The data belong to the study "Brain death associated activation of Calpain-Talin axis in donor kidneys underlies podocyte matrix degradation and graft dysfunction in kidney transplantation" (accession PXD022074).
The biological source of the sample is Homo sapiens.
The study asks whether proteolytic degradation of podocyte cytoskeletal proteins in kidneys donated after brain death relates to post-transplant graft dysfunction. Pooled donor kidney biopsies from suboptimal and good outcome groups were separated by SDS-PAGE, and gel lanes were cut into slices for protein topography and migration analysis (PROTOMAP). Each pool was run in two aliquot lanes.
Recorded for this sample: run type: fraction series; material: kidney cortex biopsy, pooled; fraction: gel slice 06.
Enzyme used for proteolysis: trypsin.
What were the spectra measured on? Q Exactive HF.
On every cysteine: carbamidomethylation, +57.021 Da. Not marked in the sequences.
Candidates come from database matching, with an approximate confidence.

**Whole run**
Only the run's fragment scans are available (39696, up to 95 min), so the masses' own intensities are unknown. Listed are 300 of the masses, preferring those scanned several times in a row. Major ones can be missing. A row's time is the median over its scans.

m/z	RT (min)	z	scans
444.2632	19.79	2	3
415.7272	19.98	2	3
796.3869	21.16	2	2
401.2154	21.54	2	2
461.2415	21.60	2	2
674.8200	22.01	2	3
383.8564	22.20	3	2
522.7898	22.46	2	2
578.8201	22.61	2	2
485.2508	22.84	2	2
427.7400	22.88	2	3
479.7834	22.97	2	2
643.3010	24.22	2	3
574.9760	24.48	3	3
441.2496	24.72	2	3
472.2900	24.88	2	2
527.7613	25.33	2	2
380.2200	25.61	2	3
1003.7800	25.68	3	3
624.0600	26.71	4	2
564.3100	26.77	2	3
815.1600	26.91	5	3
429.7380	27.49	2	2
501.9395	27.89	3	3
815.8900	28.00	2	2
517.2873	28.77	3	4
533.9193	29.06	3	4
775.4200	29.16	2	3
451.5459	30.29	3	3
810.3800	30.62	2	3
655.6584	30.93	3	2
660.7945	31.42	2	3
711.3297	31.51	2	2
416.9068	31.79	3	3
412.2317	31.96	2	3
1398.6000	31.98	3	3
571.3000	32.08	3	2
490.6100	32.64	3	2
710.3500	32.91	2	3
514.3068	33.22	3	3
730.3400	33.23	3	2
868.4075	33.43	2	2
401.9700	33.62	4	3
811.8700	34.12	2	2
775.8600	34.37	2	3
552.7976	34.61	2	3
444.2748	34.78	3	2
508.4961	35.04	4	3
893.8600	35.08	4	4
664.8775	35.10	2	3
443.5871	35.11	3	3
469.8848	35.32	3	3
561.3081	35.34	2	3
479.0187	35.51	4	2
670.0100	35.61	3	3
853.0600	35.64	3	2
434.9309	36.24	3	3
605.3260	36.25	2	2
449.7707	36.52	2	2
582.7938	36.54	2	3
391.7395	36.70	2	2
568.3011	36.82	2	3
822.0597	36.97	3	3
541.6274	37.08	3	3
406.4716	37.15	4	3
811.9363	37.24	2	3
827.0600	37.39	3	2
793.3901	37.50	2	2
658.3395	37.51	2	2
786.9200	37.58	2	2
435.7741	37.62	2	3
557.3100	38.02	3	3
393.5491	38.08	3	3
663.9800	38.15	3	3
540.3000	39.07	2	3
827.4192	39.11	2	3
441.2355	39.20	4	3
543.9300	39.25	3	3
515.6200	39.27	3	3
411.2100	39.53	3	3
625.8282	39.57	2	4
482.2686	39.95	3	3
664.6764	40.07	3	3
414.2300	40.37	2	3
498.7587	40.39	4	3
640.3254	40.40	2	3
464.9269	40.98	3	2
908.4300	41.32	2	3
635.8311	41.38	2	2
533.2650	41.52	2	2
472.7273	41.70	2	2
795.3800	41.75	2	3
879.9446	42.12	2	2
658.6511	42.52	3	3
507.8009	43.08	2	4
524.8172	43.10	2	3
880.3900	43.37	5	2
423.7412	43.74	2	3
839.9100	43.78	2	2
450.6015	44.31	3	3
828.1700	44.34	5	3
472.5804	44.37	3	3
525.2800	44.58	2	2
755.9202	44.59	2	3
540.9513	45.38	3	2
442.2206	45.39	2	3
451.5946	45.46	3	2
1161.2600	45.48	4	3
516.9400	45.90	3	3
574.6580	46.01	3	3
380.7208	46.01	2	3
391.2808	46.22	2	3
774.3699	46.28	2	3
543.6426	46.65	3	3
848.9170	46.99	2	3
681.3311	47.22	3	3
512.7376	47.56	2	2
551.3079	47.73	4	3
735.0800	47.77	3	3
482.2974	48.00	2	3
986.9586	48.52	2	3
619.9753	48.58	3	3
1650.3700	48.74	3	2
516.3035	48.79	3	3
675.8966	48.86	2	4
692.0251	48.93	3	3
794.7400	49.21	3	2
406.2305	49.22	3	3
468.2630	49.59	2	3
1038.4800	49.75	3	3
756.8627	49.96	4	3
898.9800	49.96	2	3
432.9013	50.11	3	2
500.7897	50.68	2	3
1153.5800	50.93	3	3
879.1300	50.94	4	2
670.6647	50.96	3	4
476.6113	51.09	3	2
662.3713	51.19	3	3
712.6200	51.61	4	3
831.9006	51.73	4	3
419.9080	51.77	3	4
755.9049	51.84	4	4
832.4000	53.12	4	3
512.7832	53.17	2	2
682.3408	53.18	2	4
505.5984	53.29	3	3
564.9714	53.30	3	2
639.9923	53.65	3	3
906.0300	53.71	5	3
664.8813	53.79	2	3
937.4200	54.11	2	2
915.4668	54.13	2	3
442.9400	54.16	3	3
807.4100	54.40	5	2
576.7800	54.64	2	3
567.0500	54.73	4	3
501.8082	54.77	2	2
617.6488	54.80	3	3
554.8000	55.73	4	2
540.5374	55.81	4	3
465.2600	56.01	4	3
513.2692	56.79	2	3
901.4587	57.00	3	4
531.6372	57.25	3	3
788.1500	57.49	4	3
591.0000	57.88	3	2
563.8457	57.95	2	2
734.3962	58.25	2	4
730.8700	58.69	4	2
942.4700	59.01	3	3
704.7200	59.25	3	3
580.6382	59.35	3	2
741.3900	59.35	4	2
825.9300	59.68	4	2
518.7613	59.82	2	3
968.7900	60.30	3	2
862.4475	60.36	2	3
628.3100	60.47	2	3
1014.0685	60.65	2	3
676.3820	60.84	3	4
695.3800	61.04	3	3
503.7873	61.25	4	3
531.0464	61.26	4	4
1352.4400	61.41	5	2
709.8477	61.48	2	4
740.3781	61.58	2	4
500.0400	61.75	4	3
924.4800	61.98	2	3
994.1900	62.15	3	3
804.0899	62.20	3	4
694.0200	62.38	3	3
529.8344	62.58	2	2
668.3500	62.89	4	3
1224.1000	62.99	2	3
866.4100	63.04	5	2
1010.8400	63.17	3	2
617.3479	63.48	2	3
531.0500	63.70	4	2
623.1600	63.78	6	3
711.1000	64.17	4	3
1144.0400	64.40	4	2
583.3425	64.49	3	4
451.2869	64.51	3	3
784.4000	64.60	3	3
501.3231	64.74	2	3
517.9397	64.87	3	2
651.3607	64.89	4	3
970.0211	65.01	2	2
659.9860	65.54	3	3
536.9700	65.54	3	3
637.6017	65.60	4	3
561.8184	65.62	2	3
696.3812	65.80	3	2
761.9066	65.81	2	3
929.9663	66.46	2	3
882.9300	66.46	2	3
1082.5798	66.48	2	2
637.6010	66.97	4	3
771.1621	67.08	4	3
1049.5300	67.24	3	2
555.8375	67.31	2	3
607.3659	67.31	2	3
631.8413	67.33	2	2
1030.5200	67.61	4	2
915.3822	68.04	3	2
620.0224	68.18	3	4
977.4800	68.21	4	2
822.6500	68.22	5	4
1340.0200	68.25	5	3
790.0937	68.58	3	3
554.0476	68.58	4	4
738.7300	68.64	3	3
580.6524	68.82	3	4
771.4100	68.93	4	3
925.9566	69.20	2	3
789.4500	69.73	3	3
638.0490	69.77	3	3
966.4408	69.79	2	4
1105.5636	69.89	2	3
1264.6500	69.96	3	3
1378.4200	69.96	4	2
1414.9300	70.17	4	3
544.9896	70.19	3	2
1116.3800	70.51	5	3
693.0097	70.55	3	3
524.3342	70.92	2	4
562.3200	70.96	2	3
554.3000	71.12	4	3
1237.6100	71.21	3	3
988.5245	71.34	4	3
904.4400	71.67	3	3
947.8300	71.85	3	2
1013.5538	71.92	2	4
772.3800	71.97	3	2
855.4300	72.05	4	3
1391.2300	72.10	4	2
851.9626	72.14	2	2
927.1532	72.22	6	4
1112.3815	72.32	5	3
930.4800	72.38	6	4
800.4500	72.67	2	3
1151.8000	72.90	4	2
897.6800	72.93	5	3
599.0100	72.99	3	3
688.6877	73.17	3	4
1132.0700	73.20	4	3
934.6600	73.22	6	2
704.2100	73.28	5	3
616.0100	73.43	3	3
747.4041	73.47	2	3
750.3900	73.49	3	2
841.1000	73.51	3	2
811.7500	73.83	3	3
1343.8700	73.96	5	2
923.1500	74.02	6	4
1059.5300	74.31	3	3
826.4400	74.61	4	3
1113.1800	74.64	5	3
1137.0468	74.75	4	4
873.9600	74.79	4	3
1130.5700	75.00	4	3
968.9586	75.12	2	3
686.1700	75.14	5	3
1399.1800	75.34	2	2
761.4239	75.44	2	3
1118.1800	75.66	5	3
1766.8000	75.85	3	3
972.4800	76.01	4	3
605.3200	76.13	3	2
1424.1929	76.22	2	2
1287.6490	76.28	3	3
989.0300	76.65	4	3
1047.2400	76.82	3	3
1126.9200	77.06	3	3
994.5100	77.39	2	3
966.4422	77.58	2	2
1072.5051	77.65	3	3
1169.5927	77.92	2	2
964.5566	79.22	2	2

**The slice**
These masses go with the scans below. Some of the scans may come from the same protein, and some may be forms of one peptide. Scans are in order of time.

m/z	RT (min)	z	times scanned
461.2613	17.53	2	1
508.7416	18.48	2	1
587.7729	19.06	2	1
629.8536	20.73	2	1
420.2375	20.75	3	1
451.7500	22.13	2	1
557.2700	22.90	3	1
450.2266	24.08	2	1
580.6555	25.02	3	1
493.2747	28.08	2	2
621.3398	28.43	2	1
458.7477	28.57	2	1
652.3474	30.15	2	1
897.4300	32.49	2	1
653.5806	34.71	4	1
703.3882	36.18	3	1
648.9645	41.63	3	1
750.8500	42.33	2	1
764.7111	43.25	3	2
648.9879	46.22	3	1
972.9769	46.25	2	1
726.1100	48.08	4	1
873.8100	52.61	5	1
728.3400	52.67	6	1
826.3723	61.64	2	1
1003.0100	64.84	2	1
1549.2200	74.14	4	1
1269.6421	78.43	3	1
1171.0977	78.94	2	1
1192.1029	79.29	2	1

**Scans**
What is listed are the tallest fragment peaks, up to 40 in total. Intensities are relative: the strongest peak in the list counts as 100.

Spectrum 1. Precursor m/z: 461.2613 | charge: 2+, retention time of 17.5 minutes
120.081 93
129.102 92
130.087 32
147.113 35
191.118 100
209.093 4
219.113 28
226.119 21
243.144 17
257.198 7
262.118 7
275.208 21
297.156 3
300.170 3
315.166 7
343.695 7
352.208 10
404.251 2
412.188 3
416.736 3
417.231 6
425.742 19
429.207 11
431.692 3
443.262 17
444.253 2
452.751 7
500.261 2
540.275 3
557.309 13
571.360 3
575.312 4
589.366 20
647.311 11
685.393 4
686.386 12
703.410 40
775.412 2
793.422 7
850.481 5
Marked peaks:
- 147.113: y1+ +K
- 275.208: y2+ +K
- 404.251: y3+ +E
- 589.366: y5+ +KG
- 703.410: y6+ +N
- 352.208: y6++
- 850.481: y7+ +F
- 425.742: y7++
- 219.113: b2+ +AF
- 647.311: b6+
- 775.412: b7+ +K
- 129.102: y1-H2O+
- 130.087: y1-NH3+
- 257.198: y2-H2O+
- 443.262: y4-H2O+
- 571.360: y5-H2O+
- 685.393: y6-H2O+
- 686.386: y6-NH3+
- 343.695: y6-NH3++
- 416.736: y7-H2O++
- 417.231: y7-NH3++
- 500.261: b5-H2O+
- 191.118: a2+
- 452.751: p-NH3++
- 243.144: int. NK
- 262.118: int. FN
- 297.156: int. KGE-H2O
- 315.166: int. KGE
- 429.207: int. NKGE
- 120.081: immonium F
Interpretation: AFNKGEKK
Estimated confidence: almost certain
Other candidates: none found

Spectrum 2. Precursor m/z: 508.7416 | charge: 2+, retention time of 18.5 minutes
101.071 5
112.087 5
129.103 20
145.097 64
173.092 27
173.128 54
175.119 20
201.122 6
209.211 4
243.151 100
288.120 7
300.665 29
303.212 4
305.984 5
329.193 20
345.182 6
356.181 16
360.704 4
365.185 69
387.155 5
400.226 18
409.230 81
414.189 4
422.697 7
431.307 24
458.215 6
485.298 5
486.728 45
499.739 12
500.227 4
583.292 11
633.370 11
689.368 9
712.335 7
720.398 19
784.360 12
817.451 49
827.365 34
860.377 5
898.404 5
Marked peaks:
- 175.119: y1+ +R
- 329.193: y3+ +GP
- 485.298: y4+ +R
- 243.151: y4++
- 300.665: y5++ +D
- 365.185: y6++ +E
- 422.697: y7++ +D
- 458.215: y8++ +A
- 173.092: b2+ +TA
- 288.120: b3+ +D
- 583.292: y5-NH3+
- 712.335: y6-NH3+
- 356.181: y6-H2O++
- 827.365: y7-NH3+
- 414.189: y7-NH3++
- 898.404: y8-NH3+
- 145.097: a2+
- 499.739: p-H2O++
- 500.227: p-NH3++
- 112.087: immonium R-NH3
Interpretation: TADEDRGPR
Estimated confidence: almost certain
Other candidates: none found

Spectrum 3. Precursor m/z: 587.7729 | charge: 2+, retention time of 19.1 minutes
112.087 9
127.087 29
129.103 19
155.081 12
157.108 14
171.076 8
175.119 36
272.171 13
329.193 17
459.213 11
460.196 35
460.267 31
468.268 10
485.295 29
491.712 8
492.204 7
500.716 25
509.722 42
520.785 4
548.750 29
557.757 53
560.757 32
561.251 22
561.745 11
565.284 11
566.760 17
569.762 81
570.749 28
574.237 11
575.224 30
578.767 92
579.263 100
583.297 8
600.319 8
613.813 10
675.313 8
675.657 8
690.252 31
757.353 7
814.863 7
Marked peaks:
- 175.119: y1+ +R
- 272.171: y2+ +P
- 329.193: y3+ +G
- 485.295: y4+ +R
- 600.319: y5+ +D
- 509.722: y9++
- 460.196: b4+
- 575.224: b5+ +D
- 690.252: b6+ +D
- 500.716: b9++ +RGP
- 157.108: y1-H2O+
- 468.268: y4-NH3+
- 583.297: y5-NH3+
- 491.712: b9-H2O++
- 492.204: b9-NH3++
- 578.767: p-H2O++
- 579.263: p-NH3++
- 127.087: int. GP-CO
- 155.081: int. GP
- 112.087: immonium R-NH3
Interpretation: RGMDDDRGPR
Estimated confidence: almost certain
Other candidates: none found

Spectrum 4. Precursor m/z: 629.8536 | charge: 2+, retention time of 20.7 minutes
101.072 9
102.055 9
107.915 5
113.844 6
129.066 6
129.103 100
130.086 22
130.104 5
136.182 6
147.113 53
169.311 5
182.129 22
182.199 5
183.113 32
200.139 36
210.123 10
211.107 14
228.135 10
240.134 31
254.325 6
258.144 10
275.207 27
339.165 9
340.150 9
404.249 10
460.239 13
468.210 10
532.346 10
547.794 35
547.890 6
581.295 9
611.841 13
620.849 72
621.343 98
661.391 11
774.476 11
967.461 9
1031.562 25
Marked peaks:
- 147.113: y1+ +K
- 275.207: y2+ +K
- 404.249: y3+ +E
- 532.346: y4+ +K
- 661.391: y5+ +E
- 774.476: y6+ +L
- 1031.562: y8+ +EQ
- 228.135: b2+ +QV
- 129.103: y1-H2O+
- 130.086: y1-NH3+
- 210.123: b2-H2O+
- 211.107: b2-NH3+
- 339.165: b3-H2O+
- 340.150: b3-NH3+
- 468.210: b4-NH3+
- 581.295: b5-NH3+
- 967.461: b8-NH3+
- 547.794: b9-H2O++
- 101.072: a1+
- 200.139: a2+
- 620.849: p-H2O++
- 621.343: p-NH3++
- 240.134: int. EK-H2O
- 258.144: int. EK
- 102.055: immonium E
Interpretation: QVEQLEKEKK
Estimated confidence: almost certain
Other candidates: none found

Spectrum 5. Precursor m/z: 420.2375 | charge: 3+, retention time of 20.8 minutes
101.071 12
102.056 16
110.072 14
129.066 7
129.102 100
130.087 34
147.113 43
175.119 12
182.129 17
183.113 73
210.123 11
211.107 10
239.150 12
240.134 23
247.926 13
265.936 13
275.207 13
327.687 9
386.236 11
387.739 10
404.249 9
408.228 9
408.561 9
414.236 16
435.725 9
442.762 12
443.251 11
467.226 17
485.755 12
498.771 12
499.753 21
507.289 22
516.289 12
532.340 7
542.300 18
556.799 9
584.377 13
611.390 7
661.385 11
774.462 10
The same neutral mass as scan 4, at another charge and at about the same time. The peaks in common include scan 4's y1+, y2+, y3+, y4+, y5+ and y6+.
Marked peaks:
- 147.113: y1+ +K
- 275.207: y2+ +K
- 404.249: y3+ +E
- 532.340: y4+ +K
- 661.385: y5+ +E
- 774.462: y6+ +L
- 387.739: y6++
- 516.289: y8++ +EQ
- 556.799: b9++
- 129.102: y1-H2O+
- 130.087: y1-NH3+
- 386.236: y3-H2O+
- 442.762: y7-H2O++
- 443.251: y7-NH3++
- 507.289: y8-H2O++
- 210.123: b2-H2O+
- 211.107: b2-NH3+
- 467.226: b4-H2O+
- 101.071: a1+
- 414.236: p-H2O+++
- 102.056: immonium E
Interpretation: QVEQLEKEKK
Estimated confidence: almost certain
Other candidates: none found

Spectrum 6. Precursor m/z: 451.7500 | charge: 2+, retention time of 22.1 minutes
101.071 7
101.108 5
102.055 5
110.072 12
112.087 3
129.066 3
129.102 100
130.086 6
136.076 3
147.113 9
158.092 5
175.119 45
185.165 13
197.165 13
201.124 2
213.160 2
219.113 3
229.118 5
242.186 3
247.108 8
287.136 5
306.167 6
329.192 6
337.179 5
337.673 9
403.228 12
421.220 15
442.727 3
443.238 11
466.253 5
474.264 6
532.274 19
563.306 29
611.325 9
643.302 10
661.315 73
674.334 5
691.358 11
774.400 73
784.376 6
Marked peaks:
- 175.119: y1+ +R
- 403.228: y3+ +VE
- 532.274: y4+ +E
- 661.315: y5+ +E
- 774.400: y6+ +L
- 242.186: b2+ +KL
- 158.092: y1-NH3+
- 287.136: y2-NH3+
- 643.302: y5-H2O+
- 101.108: a1+
- 443.238: p-NH3++
- 201.124: int. EV-CO
- 229.118: int. EV
- 102.055: immonium E
- 112.087: immonium R-NH3
Interpretation: KLEEVER
Estimated confidence: almost certain
Other candidates: none found

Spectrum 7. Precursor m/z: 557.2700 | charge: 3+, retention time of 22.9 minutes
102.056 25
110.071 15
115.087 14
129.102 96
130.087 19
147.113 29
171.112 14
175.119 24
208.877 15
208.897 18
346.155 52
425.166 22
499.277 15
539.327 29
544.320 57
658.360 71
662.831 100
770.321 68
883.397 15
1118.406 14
Marked peaks:
- 147.113: y1+ +K
- 544.320: y5+
- 658.360: y6+ +N
- 662.831: y12++
- 346.155: b3+ +KGC
- 770.321: b7+
- 883.397: b8+ +I
- 129.102: y1-H2O+
- 130.087: y1-NH3+
- 425.166: int. PPDD
- 102.056: immonium E
Interpretation: KGCPPDDIENPRGSK
Estimated confidence: highly likely
Other candidates: none found

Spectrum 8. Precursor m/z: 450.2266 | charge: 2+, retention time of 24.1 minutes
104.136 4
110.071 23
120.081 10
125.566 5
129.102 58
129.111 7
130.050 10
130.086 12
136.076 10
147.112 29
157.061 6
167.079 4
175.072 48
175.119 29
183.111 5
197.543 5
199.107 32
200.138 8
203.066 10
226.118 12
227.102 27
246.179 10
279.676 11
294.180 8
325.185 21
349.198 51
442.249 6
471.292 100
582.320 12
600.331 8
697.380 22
Marked peaks:
- 147.112: y1+ +K
- 246.179: y2+ +V
- 471.292: y4+ +PQ
- 600.331: y5+ +E
- 697.380: y6+ +P
- 349.198: y6++
- 203.066: b2+ +DS
- 129.102: y1-H2O+
- 130.086: y1-NH3+
- 582.320: y5-H2O+
- 175.072: a2+
- 199.107: int. PE-CO
- 226.118: int. PQ
- 227.102: int. PE
- 325.185: int. PQV
Interpretation: DSPEPQVK
Estimated confidence: almost certain
Other candidates: none found

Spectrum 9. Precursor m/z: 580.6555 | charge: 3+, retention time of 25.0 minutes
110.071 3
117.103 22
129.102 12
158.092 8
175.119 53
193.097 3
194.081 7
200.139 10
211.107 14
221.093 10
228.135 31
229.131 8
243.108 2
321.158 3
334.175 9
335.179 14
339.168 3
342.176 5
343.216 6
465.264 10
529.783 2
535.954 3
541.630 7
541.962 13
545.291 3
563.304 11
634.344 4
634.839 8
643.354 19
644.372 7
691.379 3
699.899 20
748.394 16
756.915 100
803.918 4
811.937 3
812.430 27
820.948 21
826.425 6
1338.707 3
Marked peaks:
- 175.119: y1+ +R
- 644.372: y5+
- 465.264: y7++ +RE
- 529.783: y8++ +E
- 643.354: y10++ +QV
- 699.899: y11++ +L
- 756.915: y12++ +N
- 820.948: y13++ +Q
- 228.135: b2+ +VQ
- 342.176: b3+ +N
- 158.092: y1-NH3+
- 634.344: y10-H2O++
- 634.839: y10-NH3++
- 691.379: y11-NH3++
- 748.394: y12-NH3++
- 811.937: y13-H2O++
- 812.430: y13-NH3++
- 211.107: b2-NH3+
- 200.139: a2+
- 243.108: int. QN
Interpretation: VQNLQVERENVQKR
Estimated confidence: almost certain
Other candidates: none found

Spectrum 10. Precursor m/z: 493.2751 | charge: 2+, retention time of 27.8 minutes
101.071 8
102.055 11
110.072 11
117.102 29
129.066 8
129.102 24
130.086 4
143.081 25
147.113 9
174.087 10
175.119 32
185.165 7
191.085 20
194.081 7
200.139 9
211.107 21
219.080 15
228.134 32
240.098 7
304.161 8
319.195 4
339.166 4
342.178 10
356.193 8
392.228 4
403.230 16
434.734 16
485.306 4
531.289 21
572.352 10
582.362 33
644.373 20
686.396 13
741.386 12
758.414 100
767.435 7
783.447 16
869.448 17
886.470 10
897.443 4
Compared with scan 9, the neutral mass is about 754.41 Da lighter. Shared peaks include that scan's b2+, b3+ and y1+.
Marked peaks:
- 175.119: y1+ +R
- 304.161: y2+ +E
- 403.230: y3+ +V
- 531.289: y4+ +Q
- 644.373: y5+ +L
- 758.414: y6+ +N
- 886.470: y7+ +Q
- 228.134: b2+ +VQ
- 342.178: b3+ +N
- 741.386: y6-NH3+
- 869.448: y7-NH3+
- 434.734: y7-H2O++
- 211.107: b2-NH3+
- 200.139: a2+
- 356.193: int. QNL
- 101.071: immonium Q
- 102.055: immonium E
Interpretation: VQNLQVER
Estimated confidence: almost certain
Other candidates: none found

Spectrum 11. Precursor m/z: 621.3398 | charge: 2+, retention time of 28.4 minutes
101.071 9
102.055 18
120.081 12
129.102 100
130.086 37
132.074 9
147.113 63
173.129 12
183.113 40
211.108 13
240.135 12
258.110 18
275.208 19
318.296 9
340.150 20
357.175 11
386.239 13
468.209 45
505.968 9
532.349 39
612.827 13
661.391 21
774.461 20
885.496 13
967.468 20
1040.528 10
Against scan 5, the neutral mass is about 17.03 Da lighter. Shared peaks include scan 5's y1+, y2+, y4+, y5+ and y6+.
Marked peaks:
- 147.113: y1+ +K
- 275.208: y2+ +K
- 532.349: y4+ +KE
- 661.391: y5+ +E
- 774.461: y6+ +L
- 211.108: b2+ +[Gln->pyro-Glu]-QV
- 340.150: b3+ +E
- 468.209: b4+ +Q
- 967.468: b8+
- 129.102: y1-H2O+
- 130.086: y1-NH3+
- 386.239: y3-H2O+
- 885.496: y7-NH3+
- 183.113: a2+
- 612.827: p-NH3++
- 258.110: int. EQ
- 357.175: int. VEQ
- 101.071: immonium Q
- 102.055: immonium E
Interpretation: [Gln->pyro-Glu]-QVEQLEKEKK
Estimated confidence: almost certain
Other candidates: none found

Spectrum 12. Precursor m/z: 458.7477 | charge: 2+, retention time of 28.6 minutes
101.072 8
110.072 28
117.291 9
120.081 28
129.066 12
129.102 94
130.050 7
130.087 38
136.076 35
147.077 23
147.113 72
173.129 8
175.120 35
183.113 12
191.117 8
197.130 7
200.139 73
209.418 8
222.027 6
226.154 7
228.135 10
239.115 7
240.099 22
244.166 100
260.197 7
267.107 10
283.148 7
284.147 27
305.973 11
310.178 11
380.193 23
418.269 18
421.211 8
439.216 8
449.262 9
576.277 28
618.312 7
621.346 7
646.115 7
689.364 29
Marked peaks:
- 147.113: y1+ +K
- 310.178: y2+ +Y
- 439.216: y3+ +E
- 576.277: y4+ +H
- 689.364: y5+ +L
- 228.135: b2+ +NL
- 129.102: y1-H2O+
- 130.087: y1-NH3+
- 421.211: y3-H2O+
- 200.139: a2+
- 380.193: int. LHE
- 110.072: immonium H
- 136.076: immonium Y
Interpretation: NLLHEYK
Estimated confidence: almost certain
Other candidates: none found

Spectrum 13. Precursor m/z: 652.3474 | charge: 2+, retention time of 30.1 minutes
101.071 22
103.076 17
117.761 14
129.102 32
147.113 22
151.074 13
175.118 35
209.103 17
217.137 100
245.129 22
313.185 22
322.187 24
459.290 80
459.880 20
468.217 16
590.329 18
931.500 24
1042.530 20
Marked peaks:
- 147.113: y1+ +K
- 459.290: y4+ +PSK
- 590.329: y5+ +M
- 931.500: y8+ +NVQ
- 245.129: b2+ +ML
- 129.102: y1-H2O+
- 1042.530: y9-NH3+
- 217.137: a2+
- 313.185: int. PSK
- 101.071: immonium Q
Interpretation: MLQNVQMPSKK
Estimated confidence: almost certain
Other candidates: none found

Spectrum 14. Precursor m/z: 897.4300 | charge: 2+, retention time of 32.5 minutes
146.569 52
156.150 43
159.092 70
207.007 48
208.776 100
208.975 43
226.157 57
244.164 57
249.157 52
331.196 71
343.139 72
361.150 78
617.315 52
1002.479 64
Marked peaks:
- 244.164: y2+ +PK
- 331.196: y3+ +S
- 617.315: y6+ +SAQ
- 1002.479: y10+
- 361.150: b3+ +SSW
- 343.139: b3-H2O+
- 159.092: immonium W
Interpretation: SSWLSTEGGRDSAQSPK as its M+1 isotope
Estimated confidence: highly likely
Other candidates: none found

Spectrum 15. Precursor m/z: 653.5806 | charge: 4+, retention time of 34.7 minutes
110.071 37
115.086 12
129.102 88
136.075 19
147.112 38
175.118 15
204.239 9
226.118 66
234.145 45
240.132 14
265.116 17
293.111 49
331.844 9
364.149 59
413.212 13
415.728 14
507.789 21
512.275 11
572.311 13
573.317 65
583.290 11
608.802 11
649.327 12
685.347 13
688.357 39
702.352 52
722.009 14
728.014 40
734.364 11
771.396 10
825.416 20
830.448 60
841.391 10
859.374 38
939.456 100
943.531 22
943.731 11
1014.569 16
Marked peaks:
- 147.112: y1+ +K
- 234.145: y2+ +S
- 688.357: y7+
- 825.416: y8+ +H
- 413.212: y8++
- 859.374: b7+
- 728.014: b21+++
- 129.102: y1-H2O+
- 110.071: immonium H
Interpretation: ESDRLEEKGSLTEGALAHSGNPVSK
Estimated confidence: highly likely
Other candidates: none found

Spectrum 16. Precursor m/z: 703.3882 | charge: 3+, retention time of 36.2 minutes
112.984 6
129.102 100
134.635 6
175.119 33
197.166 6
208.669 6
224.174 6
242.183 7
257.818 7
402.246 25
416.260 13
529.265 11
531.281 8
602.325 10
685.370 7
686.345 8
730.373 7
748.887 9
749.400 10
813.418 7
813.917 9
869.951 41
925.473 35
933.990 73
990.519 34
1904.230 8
Marked peaks:
- 175.119: y1+ +R
- 416.260: y3+ +LQ
- 531.281: y4+ +D
- 602.325: y5+ +A
- 730.373: y6+ +Q
- 529.265: y9++ +PET
- 748.887: y13++
- 813.418: y14++ +E
- 869.951: y15++ +L
- 933.990: y16++ +Q
- 990.519: y17++ +L
- 242.183: b2+ +KL
- 925.473: y16-NH3++
- 224.174: b2-H2O+
- 813.917: y14++ 13C
Interpretation: KLQLERPVSPETQADLQR
Estimated confidence: almost certain
Other candidates: none found

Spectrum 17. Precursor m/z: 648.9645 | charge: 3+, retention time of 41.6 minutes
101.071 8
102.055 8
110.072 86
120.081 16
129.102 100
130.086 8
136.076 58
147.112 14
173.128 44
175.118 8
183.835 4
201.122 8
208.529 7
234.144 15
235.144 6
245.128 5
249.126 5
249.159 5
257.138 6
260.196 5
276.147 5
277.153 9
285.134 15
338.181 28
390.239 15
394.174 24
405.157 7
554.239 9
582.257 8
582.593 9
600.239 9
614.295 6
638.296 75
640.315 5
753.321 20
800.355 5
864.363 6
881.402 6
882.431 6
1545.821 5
Marked peaks:
- 147.112: y1+ +K
- 234.144: y2+ +S
- 394.174: y3+ +C
- 638.296: y5+ +PF
- 753.321: y6+ +D
- 582.257: y14+++
- 201.122: b2+ +TV
- 338.181: b3+ +H
- 614.295: b5+ +FE
- 800.355: b7+ +AD
- 129.102: y1-H2O+
- 130.086: y1-NH3+
- 864.363: y14-NH3++
- 173.128: a2+
- 245.128: int. PF
- 257.138: int. HF-CO
- 285.134: int. HF
- 405.157: int. PFC
- 102.055: immonium E
- 110.072: immonium H
- 120.081: immonium F
- 136.076: immonium Y
- 582.593: y14+++ 13C
Interpretation: TVHFEADTYKDPFCSK
Estimated confidence: almost certain
Other candidates: none found

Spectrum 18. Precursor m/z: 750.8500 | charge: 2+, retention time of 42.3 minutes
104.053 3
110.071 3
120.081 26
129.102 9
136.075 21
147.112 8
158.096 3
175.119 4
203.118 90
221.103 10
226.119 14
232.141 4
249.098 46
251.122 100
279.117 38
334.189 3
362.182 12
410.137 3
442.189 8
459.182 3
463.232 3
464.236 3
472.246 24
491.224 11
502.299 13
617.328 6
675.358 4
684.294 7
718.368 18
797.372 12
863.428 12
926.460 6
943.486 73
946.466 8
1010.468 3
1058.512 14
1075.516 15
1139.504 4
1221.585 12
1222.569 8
Marked peaks:
- 175.119: y1+ +R
- 232.141: y2+ +G
- 675.358: y6+
- 863.428: y8+ +ST
- 1010.468: y9+ +M[Oxidation]
- 1139.504: y10+ +E
- 249.098: b2+ +[Gln->pyro-Glu]-QH
- 362.182: b3+ +I
- 491.224: b4+ +E
- 1075.516: y10-CH4SO+
- 221.103: a2+
- 334.189: a3+
- 463.232: a4+
- 104.053: immonium M
- 110.071: immonium H
Interpretation: [Gln->pyro-Glu]-QHIEM[Oxidation]STTGWVGR
Estimated confidence: highly likely
Other candidates: none found
Looks chimeric with: FMYDPQTDQNIK (2+), giving y1+ 147.112, b2+ 279.117, y4+ 502.299, y5+ 617.328, y6+ 718.368, y8+ 943.486, y9+ 1058.512

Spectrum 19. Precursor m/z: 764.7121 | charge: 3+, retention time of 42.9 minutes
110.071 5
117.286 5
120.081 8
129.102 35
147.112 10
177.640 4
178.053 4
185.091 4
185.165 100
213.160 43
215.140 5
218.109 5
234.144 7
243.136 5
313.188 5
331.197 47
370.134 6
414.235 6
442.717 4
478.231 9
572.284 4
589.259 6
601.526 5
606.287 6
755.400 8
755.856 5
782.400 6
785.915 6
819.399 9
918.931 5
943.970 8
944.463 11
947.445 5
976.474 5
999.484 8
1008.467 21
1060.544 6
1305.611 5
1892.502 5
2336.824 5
Marked peaks:
- 147.112: y1+ +K
- 234.144: y2+ +S
- 331.197: y3+ +P
- 478.231: y4+ +M[Oxidation]
- 606.287: y5+ +Q
- 819.399: y7+ +NV
- 947.445: y8+ +Q
- 1060.544: y9+ +L
- 782.400: y13++
- 213.160: b2+ +VL
- 129.102: y1-H2O+
- 313.188: y3-H2O+
- 414.235: y4-CH4SO+
- 589.259: y5-NH3+
- 755.400: y7-CH4SO+
- 185.165: a2+
- 185.091: int. PS
Interpretation: VLEDNSALDKM[Oxidation]LQNVQM[Oxidation]PSK
Estimated confidence: almost certain
Other candidates: none found

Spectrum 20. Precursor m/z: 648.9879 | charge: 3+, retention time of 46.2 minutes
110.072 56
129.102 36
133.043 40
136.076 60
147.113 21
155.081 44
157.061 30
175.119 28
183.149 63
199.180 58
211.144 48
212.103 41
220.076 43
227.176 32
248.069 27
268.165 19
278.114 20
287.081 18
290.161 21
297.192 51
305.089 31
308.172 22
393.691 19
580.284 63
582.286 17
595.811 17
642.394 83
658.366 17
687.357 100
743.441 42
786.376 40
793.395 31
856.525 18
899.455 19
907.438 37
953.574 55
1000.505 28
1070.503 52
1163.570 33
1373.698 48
Marked peaks:
- 147.113: y1+ +K
- 786.376: y7+
- 393.691: y7++
- 899.455: y8+ +L
- 1000.505: y9+ +T
- 1163.570: y10+ +Y
- 582.286: y10++
- 1373.698: y12+ +PL
- 687.357: y12++
- 248.069: b2+ +CS
- 305.089: b3+ +G
- 129.102: y1-H2O+
- 287.081: b3-H2O+
- 133.043: a1+
- 220.076: a2+
- 212.103: int. GPG
- 268.165: int. PGL
- 110.072: immonium H
- 136.076: immonium Y
Interpretation: CSGPGLPLYTLHSSVNDK
Estimated confidence: highly likely
Other candidates: none found
Looks chimeric with: GLHGPLTLNSPLTPEKIR (3+), giving y1+ 175.119, b3+ 308.172, y5+ 642.394, y6+ 743.441, y7+ 856.525, y8+ 953.574

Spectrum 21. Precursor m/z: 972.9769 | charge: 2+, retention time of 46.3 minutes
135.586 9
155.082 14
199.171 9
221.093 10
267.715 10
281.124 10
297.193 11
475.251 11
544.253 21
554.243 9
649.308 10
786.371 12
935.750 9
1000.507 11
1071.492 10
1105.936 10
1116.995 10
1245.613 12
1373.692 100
The same neutral mass as scan 20, in a different charge state and at about the same time. Shared peaks include that scan's y7+, y9+ and y12+.
Marked peaks:
- 475.251: y4+
- 649.308: y6+ +SS
- 786.371: y7+ +H
- 1000.507: y9+ +TL
- 1373.692: y12+ +PLY
- 554.243: b6-H2O+
- 155.082: int. GP
Interpretation: CSGPGLPLYTLHSSVNDK
Estimated confidence: highly likely
Other candidates: none found

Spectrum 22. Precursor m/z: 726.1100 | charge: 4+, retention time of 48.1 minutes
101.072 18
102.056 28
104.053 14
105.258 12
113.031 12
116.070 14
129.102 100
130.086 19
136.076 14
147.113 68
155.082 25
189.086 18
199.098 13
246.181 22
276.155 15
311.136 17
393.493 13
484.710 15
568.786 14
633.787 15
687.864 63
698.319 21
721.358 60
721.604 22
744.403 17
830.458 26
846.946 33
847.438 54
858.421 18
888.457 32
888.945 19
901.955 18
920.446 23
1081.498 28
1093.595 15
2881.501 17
Marked peaks: -
Interpretation: unknown

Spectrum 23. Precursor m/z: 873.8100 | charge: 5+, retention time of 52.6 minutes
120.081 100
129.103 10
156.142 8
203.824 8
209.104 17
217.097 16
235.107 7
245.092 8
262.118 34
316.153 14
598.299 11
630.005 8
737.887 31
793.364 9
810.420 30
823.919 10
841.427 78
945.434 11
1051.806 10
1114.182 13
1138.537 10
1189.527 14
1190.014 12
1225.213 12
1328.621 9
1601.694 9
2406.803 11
Marked peaks:
- 598.299: y5+
- 945.434: y8+ +AFE
- 1601.694: y14+
- 1189.527: y21++
- 793.364: y21+++
- 1114.182: y30+++
- 1225.213: y33+++ +DFA
- 262.118: b2+ +FN
- 129.103: y1-H2O+
- 245.092: b2-NH3+
- 209.104: int. HA
- 316.153: int. SDL
- 120.081: immonium F
Interpretation: FNSDLIDFASTSQAFNKVPSPHETKPDEDAEAFENHAEK as its M+2 isotope
Estimated confidence: about even
Other candidates: FNSDLIDFASTSQAFN[Deamidated]KVPSPHETKPDEDAEAFENHAEK as its M+1 isotope, less likely
Deamidation and a 13C precursor both add about 1 Da.

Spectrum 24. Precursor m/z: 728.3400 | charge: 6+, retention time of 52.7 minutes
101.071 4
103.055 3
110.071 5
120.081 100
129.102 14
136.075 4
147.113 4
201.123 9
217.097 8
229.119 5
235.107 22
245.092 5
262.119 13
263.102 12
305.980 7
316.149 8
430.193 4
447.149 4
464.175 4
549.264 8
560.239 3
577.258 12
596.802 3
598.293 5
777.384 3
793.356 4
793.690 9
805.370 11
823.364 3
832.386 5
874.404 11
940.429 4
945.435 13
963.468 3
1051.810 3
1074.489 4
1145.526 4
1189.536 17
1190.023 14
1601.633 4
Marked peaks:
- 147.113: y1+ +K
- 598.293: y5+
- 874.404: y7+ +FE
- 945.435: y8+ +A
- 1074.489: y9+ +E
- 1145.526: y10+ +A
- 1189.536: y21++
- 793.356: y21+++
- 262.119: b2+ +FN
- 464.175: b4+ +SD
- 577.258: b5+ +L
- 805.370: b7+ +ID
- 129.102: y1-H2O+
- 245.092: b2-NH3+
- 447.149: b4-NH3+
- 560.239: b5-NH3+
- 549.264: a5+
- 201.123: int. DL-CO
- 229.119: int. DL
- 235.107: int. DF-CO
- 263.102: int. DF
- 316.149: int. SDL
- 430.193: int. NSDL
- 101.071: immonium Q
- 110.071: immonium H
- 120.081: immonium F
- 793.690: y21+++ 13C
Interpretation: FNSDLIDFASTSQAFNKVPSPHETKPDEDAEAFENHAEK as its M+2 isotope
Estimated confidence: about even
Other candidates: FNSDLIDFASTSQAFN[Deamidated]KVPSPHETKPDEDAEAFENHAEK as its M+1 isotope, less likely; FNSDLIDFASTSQ[Deamidated]AFNKVPSPHETKPDEDAEAFENHAEK as its M+1 isotope, less likely
Deamidation and a 13C precursor both add about 1 Da.

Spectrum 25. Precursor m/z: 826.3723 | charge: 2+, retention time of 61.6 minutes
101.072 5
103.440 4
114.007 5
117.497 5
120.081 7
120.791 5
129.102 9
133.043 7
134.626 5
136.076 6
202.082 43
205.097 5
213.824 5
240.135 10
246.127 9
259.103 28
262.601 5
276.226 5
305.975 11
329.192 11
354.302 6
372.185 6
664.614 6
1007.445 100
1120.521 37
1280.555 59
Marked peaks:
- 1007.445: y9+
- 1280.555: y11+ +IC
- 202.082: b2+ +SN
- 259.103: b3+ +G
- 372.185: b4+ +L
- 133.043: immonium C(cam)
Interpretation: SNGLICGGNGVCKCR
Estimated confidence: highly likely
Other candidates: none found

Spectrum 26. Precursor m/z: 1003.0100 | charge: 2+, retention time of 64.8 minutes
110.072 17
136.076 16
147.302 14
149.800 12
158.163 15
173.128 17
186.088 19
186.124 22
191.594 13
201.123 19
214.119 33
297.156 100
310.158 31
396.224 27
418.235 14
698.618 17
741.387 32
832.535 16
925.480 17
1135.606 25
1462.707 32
Marked peaks: -
Interpretation: none found

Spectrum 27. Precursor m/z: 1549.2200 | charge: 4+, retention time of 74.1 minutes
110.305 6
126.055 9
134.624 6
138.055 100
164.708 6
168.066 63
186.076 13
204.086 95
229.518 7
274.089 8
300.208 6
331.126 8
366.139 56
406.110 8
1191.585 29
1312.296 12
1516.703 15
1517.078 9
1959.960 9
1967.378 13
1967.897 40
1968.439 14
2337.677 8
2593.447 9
Marked peaks: -
Interpretation: none found

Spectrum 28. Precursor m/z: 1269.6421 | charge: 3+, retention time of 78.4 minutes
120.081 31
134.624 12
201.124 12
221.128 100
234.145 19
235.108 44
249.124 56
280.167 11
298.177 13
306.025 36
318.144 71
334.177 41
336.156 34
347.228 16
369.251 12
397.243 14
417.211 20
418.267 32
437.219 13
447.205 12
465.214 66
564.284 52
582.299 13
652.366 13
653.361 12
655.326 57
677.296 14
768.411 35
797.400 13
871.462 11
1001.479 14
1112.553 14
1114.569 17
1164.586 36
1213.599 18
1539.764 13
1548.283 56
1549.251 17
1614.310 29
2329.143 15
Marked peaks:
- 234.145: y2+ +SK
- 347.228: y3+ +I
- 418.267: y4+ +A
- 652.366: y6+ +AY
- 1112.553: y11+
- 1213.599: y12+ +T
- 249.124: b2+ +TF
- 336.156: b3+ +S
- 582.299: b5+ +FV
- 201.124: y4-NH3++
- 655.326: y13-NH3++
- 318.144: b3-H2O+
- 465.214: b4-H2O+
- 564.284: b5-H2O+
- 221.128: a2+
- 235.108: int. FS
- 280.167: int. PSL-H2O
- 298.177: int. PSL
- 334.177: int. SFV
- 397.243: int. PSLV
- 120.081: immonium F
Interpretation: TFSFVMPSLVEEIPLDKDDLGFITSSQSAAYAISK
Estimated confidence: highly likely
Other candidates: none found

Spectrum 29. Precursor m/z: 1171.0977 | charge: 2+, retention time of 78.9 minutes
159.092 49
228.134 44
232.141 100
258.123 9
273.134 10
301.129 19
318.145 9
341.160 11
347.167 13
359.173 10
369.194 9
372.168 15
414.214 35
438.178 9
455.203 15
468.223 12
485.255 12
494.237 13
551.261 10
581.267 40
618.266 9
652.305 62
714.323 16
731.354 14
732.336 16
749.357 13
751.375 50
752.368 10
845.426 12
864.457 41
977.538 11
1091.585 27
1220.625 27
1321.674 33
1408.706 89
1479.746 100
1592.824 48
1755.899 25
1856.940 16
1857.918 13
Marked peaks:
- 232.141: y2+ +GR
- 347.167: y3+ +D
- 494.237: y4+ +F
- 581.267: y5+ +S
- 652.305: y6+ +A
- 751.375: y7+ +V
- 864.457: y8+ +I
- 977.538: y9+ +I
- 1091.585: y10+ +N
- 1220.625: y11+ +E
- 1321.674: y12+ +T
- 1408.706: y13+ +S
- 1479.746: y14+ +A
- 1592.824: y15+ +L
- 1755.899: y16+ +Y
- 1856.940: y17+ +T
- 228.134: b2+ +LN
- 414.214: b3+ +W
- 485.255: b4+ +A
- 749.357: b6+ +TY
- 468.223: b4-NH3+
- 731.354: b6-H2O+
- 732.336: b6-NH3+
- 845.426: b7-NH3+
- 258.123: int. WA
- 273.134: int. NW-CO
- 301.129: int. NW
- 341.160: int. WAT-H2O
- 359.173: int. WAT
- 372.168: int. NWA
- 159.092: immonium W
Interpretation: LNWATYLASTENIIVASFDGR
Estimated confidence: almost certain
Other candidates: none found

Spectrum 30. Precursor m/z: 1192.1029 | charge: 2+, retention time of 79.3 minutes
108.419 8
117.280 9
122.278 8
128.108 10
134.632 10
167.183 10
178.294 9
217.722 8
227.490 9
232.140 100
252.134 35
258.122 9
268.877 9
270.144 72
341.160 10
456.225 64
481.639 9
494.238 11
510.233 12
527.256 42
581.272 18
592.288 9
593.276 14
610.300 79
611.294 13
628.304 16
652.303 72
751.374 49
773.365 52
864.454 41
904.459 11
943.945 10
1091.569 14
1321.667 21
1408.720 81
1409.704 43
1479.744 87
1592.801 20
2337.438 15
Against scan 29, this peptide measures about 42.01 Da heavier. The peaks in common include scan 29's y6+, y7+, y8+, y10+, y12+, y13+, y14+ and y15+. Shifted by that mass: scan 29's b2+ to 270.144, b3+ to 456.225, b4+ to 527.256.
Marked peaks:
- 232.140: y2+ +GR
- 494.238: y4+ +FD
- 581.272: y5+ +S
- 652.303: y6+ +A
- 751.374: y7+ +V
- 864.454: y8+ +I
- 1091.569: y10+ +NI
- 1321.667: y12+ +TE
- 1408.720: y13+ +S
- 1479.744: y14+ +A
- 1592.801: y15+ +L
- 270.144: b2+ +[Acetyl]-LN
- 456.225: b3+ +W
- 527.256: b4+ +A
- 628.304: b5+ +T
- 904.459: b7+ +YL
- 252.134: b2-H2O+
- 510.233: b4-NH3+
- 610.300: b5-H2O+
- 611.294: b5-NH3+
- 773.365: b6-H2O+
- 128.108: a1+
- 258.122: int. WA
Interpretation: [Acetyl]-LNWATYLASTENIIVASFDGR
Estimated confidence: highly likely
Other candidates: none found

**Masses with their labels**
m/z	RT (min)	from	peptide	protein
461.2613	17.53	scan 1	AFNKGEKK	ITGB1
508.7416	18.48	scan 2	TADEDRGPR	EIF3A
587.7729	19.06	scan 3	RGMDDDRGPR	EIF3A
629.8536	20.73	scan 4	QVEQLEKEKK	EIF3A
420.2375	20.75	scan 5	QVEQLEKEKK	EIF3A
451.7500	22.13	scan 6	KLEEVER	EIF3A (or a close relative)
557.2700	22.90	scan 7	KGCPPDDIENPRGSK	ITGB1
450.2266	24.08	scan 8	DSPEPQVK	CLMN
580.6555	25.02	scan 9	VQNLQVERENVQKR	CLMN
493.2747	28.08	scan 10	VQNLQVER	CLMN
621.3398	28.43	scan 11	[Gln->pyro-Glu]-QVEQLEKEKK	EIF3A
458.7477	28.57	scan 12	NLLHEYK	CLMN
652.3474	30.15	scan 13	MLQNVQMPSKK	DPP4
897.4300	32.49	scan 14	SSWLSTEGGRDSAQSPK as its M+1 isotope	RAB11FIP5
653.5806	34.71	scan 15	ESDRLEEKGSLTEGALAHSGNPVSK	-
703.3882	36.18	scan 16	KLQLERPVSPETQADLQR	NHSL3
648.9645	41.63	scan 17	TVHFEADTYKDPFCSK	CLMN
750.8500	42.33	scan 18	[Gln->pyro-Glu]-QHIEM[Oxidation]STTGWVGR	DPP4
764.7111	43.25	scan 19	VLEDNSALDKM[Oxidation]LQNVQM[Oxidation]PSK	DPP4
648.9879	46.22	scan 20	CSGPGLPLYTLHSSVNDK	DPP4
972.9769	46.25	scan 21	CSGPGLPLYTLHSSVNDK	DPP4
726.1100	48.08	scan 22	unknown	-
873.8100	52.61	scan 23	FNSDLIDFASTSQAFNKVPSPHETKPDEDAEAFENHAEK as its M+2 isotope (only a guess)	CLMN, if the peptide is right
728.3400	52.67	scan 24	FNSDLIDFASTSQAFNKVPSPHETKPDEDAEAFENHAEK as its M+2 isotope (uncertain)	CLMN
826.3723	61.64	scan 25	SNGLICGGNGVCKCR	ITGB1
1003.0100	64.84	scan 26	unknown	-
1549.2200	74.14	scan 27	unknown	-
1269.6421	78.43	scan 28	TFSFVMPSLVEEIPLDKDDLGFITSSQSAAYAISK	SLC37A4
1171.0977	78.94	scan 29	LNWATYLASTENIIVASFDGR	DPP4
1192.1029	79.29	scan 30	[Acetyl]-LNWATYLASTENIIVASFDGR	DPP4

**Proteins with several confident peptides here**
- Scans 1, 7 and 25: 3 peptides of Integrin beta-1 (ITGB1, P05556). These scans cover residues 73-87, 563-577 and 651-658 of its 798 residues.
- Scans 2, 3, 4, 5, 6 and 11: 4 peptides of Eukaryotic translation initiation factor 3 subunit A (EIF3A, Q14152). These scans cover residues 673-682, 850-856, 960-969 and 1031-1039 of its 1382 residues. 1 of the peptides could also come from a close relative.
- Scans 8, 9, 10, 12, 17 and 24: 6 peptides of Calmin (CLMN, Q96JQ2). These scans cover residues 23-36, 79-85, 425-440, 566-604 and 618-625 of its 1002 residues. Scan 23 may belong here too.
- Scans 13, 18, 19, 20, 21, 29 and 30: 5 peptides of Dipeptidyl peptidase 4 (DPP4, P27487). These scans cover residues 344-356, 472-489, 493-513 and 561-581 of its 766 residues.